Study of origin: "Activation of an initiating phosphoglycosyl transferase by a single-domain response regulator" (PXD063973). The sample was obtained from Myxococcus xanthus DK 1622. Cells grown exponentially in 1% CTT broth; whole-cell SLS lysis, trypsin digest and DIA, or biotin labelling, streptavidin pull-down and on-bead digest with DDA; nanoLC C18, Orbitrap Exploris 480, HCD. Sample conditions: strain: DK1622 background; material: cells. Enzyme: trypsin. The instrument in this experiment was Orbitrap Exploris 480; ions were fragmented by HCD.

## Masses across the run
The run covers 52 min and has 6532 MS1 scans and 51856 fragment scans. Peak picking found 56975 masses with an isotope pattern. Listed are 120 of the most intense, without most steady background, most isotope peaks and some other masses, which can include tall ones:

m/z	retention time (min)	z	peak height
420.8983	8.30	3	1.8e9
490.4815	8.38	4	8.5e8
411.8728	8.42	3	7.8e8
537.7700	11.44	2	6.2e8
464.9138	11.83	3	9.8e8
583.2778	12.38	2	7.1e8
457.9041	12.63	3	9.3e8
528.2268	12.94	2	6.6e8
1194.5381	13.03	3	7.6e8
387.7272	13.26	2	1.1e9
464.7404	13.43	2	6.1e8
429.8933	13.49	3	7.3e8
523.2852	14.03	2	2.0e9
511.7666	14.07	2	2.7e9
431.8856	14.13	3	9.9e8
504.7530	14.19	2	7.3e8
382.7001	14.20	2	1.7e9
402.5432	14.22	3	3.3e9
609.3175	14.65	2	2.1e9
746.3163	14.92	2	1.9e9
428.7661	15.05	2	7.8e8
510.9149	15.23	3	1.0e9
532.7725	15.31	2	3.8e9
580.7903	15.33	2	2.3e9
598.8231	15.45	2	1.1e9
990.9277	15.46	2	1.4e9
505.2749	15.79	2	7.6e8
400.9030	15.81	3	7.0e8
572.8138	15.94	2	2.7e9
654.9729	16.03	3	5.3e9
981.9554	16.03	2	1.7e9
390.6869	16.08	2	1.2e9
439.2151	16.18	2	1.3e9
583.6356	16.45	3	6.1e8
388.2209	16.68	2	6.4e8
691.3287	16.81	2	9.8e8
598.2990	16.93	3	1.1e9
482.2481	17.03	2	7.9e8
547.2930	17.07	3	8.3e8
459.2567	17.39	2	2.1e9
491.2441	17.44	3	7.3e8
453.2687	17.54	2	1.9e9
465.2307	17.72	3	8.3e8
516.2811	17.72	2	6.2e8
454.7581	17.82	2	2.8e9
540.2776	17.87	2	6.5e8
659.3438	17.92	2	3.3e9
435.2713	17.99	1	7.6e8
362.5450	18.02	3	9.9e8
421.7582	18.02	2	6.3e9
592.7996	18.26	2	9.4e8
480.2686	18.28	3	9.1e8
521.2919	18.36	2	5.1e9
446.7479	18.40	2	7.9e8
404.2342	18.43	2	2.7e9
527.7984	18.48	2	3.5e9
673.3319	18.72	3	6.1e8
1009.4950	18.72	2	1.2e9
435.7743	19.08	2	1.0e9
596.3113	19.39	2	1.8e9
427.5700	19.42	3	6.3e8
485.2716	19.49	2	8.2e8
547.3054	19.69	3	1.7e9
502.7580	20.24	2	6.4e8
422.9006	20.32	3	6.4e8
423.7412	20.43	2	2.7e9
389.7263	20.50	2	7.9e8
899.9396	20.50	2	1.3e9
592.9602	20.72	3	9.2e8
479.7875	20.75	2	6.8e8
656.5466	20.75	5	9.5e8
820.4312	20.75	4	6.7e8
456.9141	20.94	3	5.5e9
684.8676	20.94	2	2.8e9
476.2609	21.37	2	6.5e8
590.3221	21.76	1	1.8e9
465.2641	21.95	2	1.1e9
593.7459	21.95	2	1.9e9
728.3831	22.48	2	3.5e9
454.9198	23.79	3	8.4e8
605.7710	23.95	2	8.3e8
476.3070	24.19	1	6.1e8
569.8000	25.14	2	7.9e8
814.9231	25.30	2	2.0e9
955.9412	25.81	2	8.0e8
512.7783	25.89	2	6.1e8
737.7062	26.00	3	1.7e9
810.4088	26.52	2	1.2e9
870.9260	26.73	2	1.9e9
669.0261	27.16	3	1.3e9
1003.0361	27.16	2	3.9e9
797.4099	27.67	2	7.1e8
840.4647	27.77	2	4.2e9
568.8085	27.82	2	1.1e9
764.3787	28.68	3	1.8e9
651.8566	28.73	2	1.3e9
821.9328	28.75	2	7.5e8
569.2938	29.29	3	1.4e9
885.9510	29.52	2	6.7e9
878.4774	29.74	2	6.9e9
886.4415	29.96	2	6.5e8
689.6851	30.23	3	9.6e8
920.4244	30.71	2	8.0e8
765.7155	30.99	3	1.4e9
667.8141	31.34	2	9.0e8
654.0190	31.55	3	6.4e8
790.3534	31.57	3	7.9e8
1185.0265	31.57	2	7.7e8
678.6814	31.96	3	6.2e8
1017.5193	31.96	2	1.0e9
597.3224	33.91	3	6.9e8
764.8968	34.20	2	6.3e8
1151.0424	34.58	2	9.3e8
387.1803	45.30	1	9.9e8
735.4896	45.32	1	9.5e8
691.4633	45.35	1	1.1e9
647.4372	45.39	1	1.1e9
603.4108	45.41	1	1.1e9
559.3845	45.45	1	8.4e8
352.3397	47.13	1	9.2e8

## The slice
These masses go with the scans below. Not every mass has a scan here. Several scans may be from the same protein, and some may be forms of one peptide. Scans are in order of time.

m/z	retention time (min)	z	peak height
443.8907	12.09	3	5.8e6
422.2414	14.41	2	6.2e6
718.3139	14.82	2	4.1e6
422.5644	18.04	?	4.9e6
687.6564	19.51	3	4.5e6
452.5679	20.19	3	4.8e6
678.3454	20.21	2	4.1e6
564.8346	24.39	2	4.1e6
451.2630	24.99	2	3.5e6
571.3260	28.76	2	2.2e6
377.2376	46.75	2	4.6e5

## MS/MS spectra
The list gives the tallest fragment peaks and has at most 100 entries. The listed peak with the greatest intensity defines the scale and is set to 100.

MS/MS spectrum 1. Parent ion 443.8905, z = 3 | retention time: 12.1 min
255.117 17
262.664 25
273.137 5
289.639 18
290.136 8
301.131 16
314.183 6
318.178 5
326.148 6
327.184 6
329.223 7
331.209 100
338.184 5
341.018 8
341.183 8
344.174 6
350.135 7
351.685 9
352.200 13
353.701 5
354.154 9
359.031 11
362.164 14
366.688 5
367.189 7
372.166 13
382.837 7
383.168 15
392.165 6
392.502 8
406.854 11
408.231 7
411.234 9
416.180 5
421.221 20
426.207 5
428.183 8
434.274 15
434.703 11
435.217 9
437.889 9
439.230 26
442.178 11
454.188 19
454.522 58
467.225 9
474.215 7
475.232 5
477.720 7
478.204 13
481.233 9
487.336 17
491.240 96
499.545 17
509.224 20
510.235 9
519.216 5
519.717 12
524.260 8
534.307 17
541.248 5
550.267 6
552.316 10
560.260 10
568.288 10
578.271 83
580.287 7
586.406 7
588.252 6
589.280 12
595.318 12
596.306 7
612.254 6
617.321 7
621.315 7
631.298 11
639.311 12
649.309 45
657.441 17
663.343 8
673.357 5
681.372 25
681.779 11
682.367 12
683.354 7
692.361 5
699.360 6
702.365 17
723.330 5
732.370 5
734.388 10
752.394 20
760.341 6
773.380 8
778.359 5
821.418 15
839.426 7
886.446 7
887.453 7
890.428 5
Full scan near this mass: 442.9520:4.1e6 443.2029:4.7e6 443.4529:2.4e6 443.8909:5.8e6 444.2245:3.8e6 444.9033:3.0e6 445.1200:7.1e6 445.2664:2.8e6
Fragment assignments: 289.639 [y5^2]; 314.183 [y3-NH3]; 326.148 [internal THS]; 331.209 [y3]; 338.184 [internal HSI]; 341.183 [b6^2]; 352.200 [b3]; 411.234 [a4]; 421.221 [b4-H2O]; 437.889 [precursor-H2O^3]; 439.230 [b4]; 467.225 [internal HSIE]; 474.215 [y4-NH3]; 491.240 [y4]; 534.307 [b5-H2O]; 552.316 [b5]; 560.260 [y5-H2O]; 578.271 [y5]; 631.298 [y6-H2O]; 649.309 [y6]; 663.343 [b6-H2O]; 734.388 [b7-H2O]; 752.394 [b7]; 760.341 [y7-H2O]; 778.359 [y7]; 821.418 [b8-H2O]; 839.426 [b8]
Peptide matches:
#1 LTHSIEASC[+57.0215]VGR [very strong, 99%]
From: Deoxyguanosinetriphosphate triphosphohydrolase (MXAN_5163, Q1D207)

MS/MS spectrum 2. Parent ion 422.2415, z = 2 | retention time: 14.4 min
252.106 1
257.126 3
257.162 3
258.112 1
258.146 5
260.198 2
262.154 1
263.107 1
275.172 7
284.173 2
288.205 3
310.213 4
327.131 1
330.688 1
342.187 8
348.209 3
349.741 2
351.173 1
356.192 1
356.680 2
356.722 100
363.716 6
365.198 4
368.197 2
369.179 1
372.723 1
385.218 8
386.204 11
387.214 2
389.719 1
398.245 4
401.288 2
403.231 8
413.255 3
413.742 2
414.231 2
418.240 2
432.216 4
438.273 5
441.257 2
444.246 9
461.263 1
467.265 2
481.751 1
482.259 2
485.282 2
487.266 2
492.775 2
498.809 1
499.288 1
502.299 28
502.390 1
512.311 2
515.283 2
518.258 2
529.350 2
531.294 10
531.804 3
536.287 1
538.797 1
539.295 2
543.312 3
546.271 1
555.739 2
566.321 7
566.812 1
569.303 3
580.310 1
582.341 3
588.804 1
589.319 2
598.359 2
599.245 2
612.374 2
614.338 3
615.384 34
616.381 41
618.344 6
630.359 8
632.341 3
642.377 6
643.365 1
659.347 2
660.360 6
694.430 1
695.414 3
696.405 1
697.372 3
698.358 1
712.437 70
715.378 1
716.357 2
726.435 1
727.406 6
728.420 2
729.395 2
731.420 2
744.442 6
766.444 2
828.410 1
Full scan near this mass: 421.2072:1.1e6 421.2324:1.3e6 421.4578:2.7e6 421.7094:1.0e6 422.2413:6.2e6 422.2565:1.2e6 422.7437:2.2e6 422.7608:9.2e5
Fragment assignments: 257.126 [internal QQ]; 257.162 [y2-H2O]; 258.146 [y2-NH3]; 275.172 [y2]; 310.213 [internal PLV]; 342.187 [b3]; 348.209 [y6-NH3^2]; 356.192 [internal VQQ]; 356.722 [y6^2]; 385.218 [y3-H2O]; 386.204 [y3-NH3]; 403.231 [y3]; 438.273 [internal PLVQ]; 441.257 [b4]; 502.299 [y4]; 598.359 [y5-NH3]; 615.384 [y5]; 695.414 [y6-NH3]; 697.372 [b6]; 712.437 [y6]
Peptide matches:
#1 MPLVQQK [very strong, 99%]
From: Uncharacterized protein stkORF673 (stkORF673, P96552)

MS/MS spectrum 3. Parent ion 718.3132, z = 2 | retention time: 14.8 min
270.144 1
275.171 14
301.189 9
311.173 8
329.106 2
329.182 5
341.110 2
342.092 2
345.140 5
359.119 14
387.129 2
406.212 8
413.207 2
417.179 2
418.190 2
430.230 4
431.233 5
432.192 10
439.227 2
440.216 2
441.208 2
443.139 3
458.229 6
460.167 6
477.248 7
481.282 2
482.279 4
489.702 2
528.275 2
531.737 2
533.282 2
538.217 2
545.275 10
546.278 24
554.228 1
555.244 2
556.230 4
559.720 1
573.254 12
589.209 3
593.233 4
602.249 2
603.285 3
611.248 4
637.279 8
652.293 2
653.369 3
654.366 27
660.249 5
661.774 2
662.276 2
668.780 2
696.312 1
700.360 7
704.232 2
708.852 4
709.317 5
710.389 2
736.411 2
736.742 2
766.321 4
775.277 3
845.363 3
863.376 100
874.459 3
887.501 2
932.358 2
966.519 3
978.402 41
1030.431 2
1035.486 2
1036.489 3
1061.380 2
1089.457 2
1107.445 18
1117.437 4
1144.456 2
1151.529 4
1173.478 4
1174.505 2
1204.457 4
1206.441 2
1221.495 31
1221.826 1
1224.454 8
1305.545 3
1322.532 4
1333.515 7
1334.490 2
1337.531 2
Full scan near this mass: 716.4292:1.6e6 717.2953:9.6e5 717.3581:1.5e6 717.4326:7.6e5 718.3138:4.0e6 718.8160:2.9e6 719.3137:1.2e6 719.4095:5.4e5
Fragment assignments: 275.171 [y3]; 301.189 [a3]; 311.173 [b3-H2O]; 329.182 [b3]; 341.110 [internal NED-H2O]; 345.140 [internal TNE]; 359.119 [internal NED]; 406.212 [y4]; 430.230 [a4]; 432.192 [y8^2]; 440.216 [b4-H2O]; 458.229 [b4]; 460.167 [internal TNED]; 477.248 [y5]; 489.702 [y9^2]; 554.228 [y10^2]; 555.244 [b5-H2O]; 556.230 [b5-NH3]; 573.254 [b5]; 589.209 [internal PEC[+57.0215]AM]; 602.249 [y11-H2O^2]; 611.248 [y11^2]; 637.279 [y6]; 652.293 [b6-H2O]; 660.249 [internal PEC[+57.0215]AMA]; 661.774 [y12^2]; 662.276 [y12^2 13C]; 709.317 [precursor-H2O^2]; 766.321 [y7]; 845.363 [y8-H2O]; 863.376 [y8]; 978.402 [y9]; 1030.431 [b9]; 1107.445 [y10]; 1204.457 [y11-NH3]; 1221.495 [y11]; 1322.532 [y12]
Peptide matches:
#1 LTNEDPEC[+57.0215]AMAGK [very strong, 99%]
From: Uncharacterized protein stkORF673 (stkORF673, P96552)

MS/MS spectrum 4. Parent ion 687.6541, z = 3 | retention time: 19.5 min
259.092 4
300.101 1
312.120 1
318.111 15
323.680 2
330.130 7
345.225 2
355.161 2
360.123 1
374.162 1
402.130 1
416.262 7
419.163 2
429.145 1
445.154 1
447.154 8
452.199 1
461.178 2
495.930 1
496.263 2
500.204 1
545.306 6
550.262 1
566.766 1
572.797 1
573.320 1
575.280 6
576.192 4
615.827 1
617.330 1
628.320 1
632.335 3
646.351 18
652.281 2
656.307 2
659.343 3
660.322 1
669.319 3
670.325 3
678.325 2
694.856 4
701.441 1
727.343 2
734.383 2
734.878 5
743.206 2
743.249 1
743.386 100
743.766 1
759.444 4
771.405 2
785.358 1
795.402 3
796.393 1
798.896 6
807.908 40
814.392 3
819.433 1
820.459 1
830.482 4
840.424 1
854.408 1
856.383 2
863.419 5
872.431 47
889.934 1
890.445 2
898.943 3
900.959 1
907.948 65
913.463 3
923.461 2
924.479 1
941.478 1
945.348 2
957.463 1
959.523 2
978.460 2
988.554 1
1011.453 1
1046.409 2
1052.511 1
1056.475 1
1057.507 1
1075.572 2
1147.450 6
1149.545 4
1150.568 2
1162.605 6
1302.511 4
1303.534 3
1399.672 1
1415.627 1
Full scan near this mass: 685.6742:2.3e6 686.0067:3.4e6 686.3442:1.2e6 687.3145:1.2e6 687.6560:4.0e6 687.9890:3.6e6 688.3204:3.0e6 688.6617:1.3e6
Fragment assignments: 259.092 [internal EE]; 300.101 [b3-H2O]; 312.120 [internal AEE-H2O]; 318.111 [b3]; 323.680 [y6^2]; 330.130 [internal AEE]; 345.225 [y3]; 416.262 [y4]; 419.163 [a4]; 429.145 [b4-H2O]; 447.154 [b4]; 545.306 [y5]; 576.192 [b5]; 615.827 [y11^2]; 646.351 [y6]; 659.343 [y12^2]; 694.856 [y13^2]; 734.383 [y14-H2O^2]; 734.878 [y14-NH3^2]; 743.386 [y14^2]; 759.444 [y7]; 798.896 [y15-H2O^2]; 807.908 [y15^2]; 830.482 [y8]; 863.419 [y16-H2O^2]; 872.431 [y16^2]; 898.943 [y17-H2O^2]; 907.948 [y17^2]; 959.523 [y9]; 1057.507 [y10-NH3]; 1302.511 [b12]; 1415.627 [b13]
Peptide matches:
#1 DMAEEPASRDEAITEAVAR [very strong, 99%]
From: Deoxyguanosinetriphosphate triphosphohydrolase (MXAN_5163, Q1D207)
Probably mixed in: ADKVAEAEVPEQYGDVVSR/3 at m/z 688.01, with 632.335 [y6]; 795.402 [y7]; 814.392 [b8]; 913.463 [b9]; 923.461 [y8]

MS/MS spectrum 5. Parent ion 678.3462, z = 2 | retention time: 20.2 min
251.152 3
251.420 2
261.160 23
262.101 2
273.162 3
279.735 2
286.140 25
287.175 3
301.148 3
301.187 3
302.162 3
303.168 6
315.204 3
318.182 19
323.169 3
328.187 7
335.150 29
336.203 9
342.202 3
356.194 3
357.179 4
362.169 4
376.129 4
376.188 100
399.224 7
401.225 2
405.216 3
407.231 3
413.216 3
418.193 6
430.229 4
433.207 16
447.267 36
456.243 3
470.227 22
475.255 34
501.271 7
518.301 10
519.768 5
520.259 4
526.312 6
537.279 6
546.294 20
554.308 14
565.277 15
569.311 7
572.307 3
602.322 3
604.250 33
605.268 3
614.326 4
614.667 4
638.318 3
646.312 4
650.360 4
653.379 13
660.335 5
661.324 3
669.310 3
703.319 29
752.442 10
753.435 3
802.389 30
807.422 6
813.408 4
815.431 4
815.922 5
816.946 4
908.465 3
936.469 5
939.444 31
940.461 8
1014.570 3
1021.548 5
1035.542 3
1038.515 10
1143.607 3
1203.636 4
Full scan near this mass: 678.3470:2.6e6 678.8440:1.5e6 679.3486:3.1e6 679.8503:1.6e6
Fragment assignments: 318.182 [b3]; 335.150 [y2]; 336.203 [internal VVH]; 470.227 [y8^2]; 526.312 [a5]; 554.308 [b5]; 604.250 [y5]; 653.379 [b6]; 703.319 [y6]; 752.442 [b7]; 802.389 [y7]; 939.444 [y8]; 1021.548 [b10]; 1038.515 [y9]
Peptide matches:
#1 AFVVHVVPGDC[+57.0215]R [very strong, 99%]
From: Uncharacterized protein stkORF673 (stkORF673, P96552)

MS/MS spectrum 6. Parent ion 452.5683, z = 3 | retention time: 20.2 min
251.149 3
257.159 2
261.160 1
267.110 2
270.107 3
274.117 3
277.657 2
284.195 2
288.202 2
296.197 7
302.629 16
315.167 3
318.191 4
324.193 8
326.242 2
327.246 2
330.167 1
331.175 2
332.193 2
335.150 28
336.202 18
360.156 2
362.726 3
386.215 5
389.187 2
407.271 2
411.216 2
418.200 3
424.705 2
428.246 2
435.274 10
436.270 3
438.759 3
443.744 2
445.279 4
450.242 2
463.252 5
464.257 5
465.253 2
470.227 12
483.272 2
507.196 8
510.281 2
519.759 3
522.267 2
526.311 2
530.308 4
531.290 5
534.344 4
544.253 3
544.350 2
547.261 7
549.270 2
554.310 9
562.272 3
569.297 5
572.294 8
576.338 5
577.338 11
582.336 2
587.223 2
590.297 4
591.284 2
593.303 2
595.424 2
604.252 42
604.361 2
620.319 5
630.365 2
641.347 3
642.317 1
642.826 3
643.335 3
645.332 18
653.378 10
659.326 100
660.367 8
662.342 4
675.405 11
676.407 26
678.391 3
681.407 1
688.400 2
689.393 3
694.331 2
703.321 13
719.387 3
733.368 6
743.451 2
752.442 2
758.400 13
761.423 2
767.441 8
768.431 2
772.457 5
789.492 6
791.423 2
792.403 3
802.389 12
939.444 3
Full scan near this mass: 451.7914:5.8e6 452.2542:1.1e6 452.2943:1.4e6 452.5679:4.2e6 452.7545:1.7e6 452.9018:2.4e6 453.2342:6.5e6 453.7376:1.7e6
The same neutral mass as scan 5, at another charge and at about the same time. Shared peaks include that scan's b6, b7, y2, y5, y6, y7, y8 and y8^2.
Fragment assignments: 270.107 [internal PGD]; 277.657 [b5^2]; 296.197 [internal VVP]; 302.629 [y5^2]; 318.191 [b6-H2O^2]; 335.150 [y2]; 336.202 [internal VVH]; 435.274 [internal VVHV]; 470.227 [y8^2]; 483.272 [internal FVVH]; 507.196 [y4]; 519.759 [y9^2]; 526.311 [a5]; 554.310 [b5]; 569.297 [y10^2]; 587.223 [y5-NH3]; 591.284 [b11^2]; 604.252 [y5]; 642.826 [y11^2]; 653.378 [b6]; 703.321 [y6]; 752.442 [b7]; 802.389 [y7]; 939.444 [y8]
Peptide matches:
#1 AFVVHVVPGDC[+57.0215]R [very strong, 99%]
From: Uncharacterized protein stkORF673 (stkORF673, P96552)
Probably mixed in: LLVLSTQK/2 at m/z 451.29, with 326.242 [b3]; 463.252 [y4]; 576.338 [y5]; 675.405 [y6]

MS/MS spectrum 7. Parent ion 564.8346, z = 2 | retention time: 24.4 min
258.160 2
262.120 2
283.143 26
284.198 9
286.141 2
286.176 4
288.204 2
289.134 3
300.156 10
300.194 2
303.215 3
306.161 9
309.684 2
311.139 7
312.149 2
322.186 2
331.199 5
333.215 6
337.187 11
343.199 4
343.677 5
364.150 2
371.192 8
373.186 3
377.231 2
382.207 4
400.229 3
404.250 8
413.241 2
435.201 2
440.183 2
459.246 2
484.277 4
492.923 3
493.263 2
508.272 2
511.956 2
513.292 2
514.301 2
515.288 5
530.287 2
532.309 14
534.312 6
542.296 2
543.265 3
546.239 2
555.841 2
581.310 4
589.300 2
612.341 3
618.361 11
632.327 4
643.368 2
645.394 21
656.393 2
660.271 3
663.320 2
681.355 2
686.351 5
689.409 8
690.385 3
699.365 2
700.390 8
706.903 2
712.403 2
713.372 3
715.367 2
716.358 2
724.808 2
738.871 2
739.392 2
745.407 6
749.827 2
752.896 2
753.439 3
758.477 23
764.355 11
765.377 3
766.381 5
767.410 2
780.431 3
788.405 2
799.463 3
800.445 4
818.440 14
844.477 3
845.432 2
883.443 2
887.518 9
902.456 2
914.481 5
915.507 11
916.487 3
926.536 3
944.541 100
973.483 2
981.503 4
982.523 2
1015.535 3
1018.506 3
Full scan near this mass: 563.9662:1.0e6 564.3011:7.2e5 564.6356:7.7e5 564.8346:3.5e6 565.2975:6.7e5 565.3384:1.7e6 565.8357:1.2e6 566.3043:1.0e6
Fragment assignments: 300.156 [internal IGE]; 333.215 [y3]; 343.199 [a4]; 371.192 [b4]; 404.250 [y4]; 413.241 [internal IGEL]; 484.277 [b5]; 514.301 [y5-H2O]; 515.288 [y5-NH3]; 532.309 [y5]; 645.394 [y6]; 758.477 [y7]; 887.518 [y8]; 926.536 [y9-H2O]; 944.541 [y9]
Peptide matches:
#1 AIGELIQASVK [very strong, 99%]
From: Deoxyguanosinetriphosphate triphosphohydrolase (MXAN_5163, Q1D207)
Probably mixed in: FYEAPFQVK/2 at m/z 564.79, with 311.139 [b2]; 440.183 [b3]; 618.361 [y5]; 818.440 [y7]; 981.503 [y8]

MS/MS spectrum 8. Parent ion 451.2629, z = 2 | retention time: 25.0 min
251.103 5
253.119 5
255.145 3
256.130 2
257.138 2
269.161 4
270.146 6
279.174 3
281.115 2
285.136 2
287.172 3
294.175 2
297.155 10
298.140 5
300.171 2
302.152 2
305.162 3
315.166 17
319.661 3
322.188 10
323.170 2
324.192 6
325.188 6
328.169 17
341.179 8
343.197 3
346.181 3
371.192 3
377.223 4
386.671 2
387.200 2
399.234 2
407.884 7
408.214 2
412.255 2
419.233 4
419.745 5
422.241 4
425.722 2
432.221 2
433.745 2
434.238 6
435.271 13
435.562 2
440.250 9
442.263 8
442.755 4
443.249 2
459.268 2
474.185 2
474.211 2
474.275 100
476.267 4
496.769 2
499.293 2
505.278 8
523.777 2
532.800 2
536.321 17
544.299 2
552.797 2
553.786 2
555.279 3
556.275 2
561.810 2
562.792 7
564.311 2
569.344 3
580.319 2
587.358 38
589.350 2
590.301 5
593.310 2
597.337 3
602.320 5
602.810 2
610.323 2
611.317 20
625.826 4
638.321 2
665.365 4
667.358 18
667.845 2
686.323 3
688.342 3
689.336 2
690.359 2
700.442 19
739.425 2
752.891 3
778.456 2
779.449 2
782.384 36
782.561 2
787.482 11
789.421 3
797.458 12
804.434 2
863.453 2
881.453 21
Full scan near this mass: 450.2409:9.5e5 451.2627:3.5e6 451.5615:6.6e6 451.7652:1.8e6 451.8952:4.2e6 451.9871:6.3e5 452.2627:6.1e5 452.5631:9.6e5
Fragment assignments: 287.172 [a3]; 297.155 [b3-H2O]; 298.140 [b3-NH3]; 315.166 [b3]; 328.169 [internal PMV]; 377.223 [y3]; 474.275 [y4]; 587.358 [y5]; 700.442 [y6]; 787.482 [y7]
Peptide matches:
#1 NSLIPMVK [very strong, 99%]
From: Uncharacterized protein stkORF673 (stkORF673, P96552)
Probably mixed in: MPDKVDMTIFR/3 at m/z 451.56, with 322.188 [y2]; 435.271 [y3]; 536.321 [y4]; 667.358 [y5]; 686.323 [b6]; 782.384 [y6]; 881.453 [y7]

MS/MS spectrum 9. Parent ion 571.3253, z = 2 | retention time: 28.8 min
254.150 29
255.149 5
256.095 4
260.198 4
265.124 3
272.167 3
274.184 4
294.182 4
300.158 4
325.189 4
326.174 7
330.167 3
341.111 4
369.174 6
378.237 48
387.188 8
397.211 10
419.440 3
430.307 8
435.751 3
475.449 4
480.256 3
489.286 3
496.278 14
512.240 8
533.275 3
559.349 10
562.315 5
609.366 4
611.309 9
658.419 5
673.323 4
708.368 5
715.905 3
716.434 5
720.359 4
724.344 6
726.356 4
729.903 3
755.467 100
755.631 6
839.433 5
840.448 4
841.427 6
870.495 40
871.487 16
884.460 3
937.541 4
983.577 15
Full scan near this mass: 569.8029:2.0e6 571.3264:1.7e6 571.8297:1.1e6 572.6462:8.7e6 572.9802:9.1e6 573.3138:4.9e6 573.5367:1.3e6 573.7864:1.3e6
Fragment assignments: 254.150 [b3-H2O]; 260.198 [y2]; 300.158 [internal VEA]; 326.174 [internal LDP]; 330.167 [internal TLD]; 369.174 [b4-H2O]; 378.237 [y7^2]; 387.188 [b4]; 397.211 [internal PVEA]; 430.307 [y4]; 435.751 [y8^2]; 496.278 [internal PVEAV]; 559.349 [y5]; 609.366 [internal PVEAVL]; 658.419 [y6]; 755.467 [y7]; 870.495 [y8]; 983.577 [y9]
Peptide matches:
#1 GTLDPVEAVLK [very strong, 99%]
From: Uncharacterized protein stkORF673 (stkORF673, P96552)

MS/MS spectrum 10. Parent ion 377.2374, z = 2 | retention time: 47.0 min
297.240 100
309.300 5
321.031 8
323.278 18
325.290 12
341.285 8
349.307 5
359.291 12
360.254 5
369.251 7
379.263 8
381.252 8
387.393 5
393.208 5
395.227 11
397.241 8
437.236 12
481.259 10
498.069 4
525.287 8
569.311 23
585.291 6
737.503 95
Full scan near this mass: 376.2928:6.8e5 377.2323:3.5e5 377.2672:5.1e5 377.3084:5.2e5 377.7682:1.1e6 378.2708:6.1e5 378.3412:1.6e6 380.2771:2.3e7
Fragment assignments: none made
Peptide matches: no peptide assigned

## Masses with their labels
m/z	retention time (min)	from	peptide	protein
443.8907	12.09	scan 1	LTHSIEASC[+57.0215]VGR	Deoxyguanosinetriphosphate triphosphohydrolase (Q1D207)
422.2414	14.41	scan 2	MPLVQQK	stkORF673
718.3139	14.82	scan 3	LTNEDPEC[+57.0215]AMAGK	stkORF673
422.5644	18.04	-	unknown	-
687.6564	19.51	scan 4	DMAEEPASRDEAITEAVAR	Deoxyguanosinetriphosphate triphosphohydrolase (Q1D207)
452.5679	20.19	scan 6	AFVVHVVPGDC[+57.0215]R	stkORF673
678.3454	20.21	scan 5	AFVVHVVPGDC[+57.0215]R	stkORF673
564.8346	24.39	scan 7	AIGELIQASVK	Deoxyguanosinetriphosphate triphosphohydrolase (Q1D207)
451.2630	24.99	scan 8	NSLIPMVK	stkORF673
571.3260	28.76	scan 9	GTLDPVEAVLK	stkORF673
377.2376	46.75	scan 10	unknown	-

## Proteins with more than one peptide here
- Scans 1, 4 and 7: 3 peptides of Deoxyguanosinetriphosphate triphosphohydrolase (MXAN_5163, Q1D207). These scans cover residues 64-75, 311-321 and 418-436 of its 472 residues.
- Scans 2, 3, 5, 6, 8 and 9: 5 peptides of Uncharacterized protein stkORF673 (stkORF673, P96552). These scans cover residues 333-339, 401-408, 548-560, 580-591 and 626-636 of its 673 residues.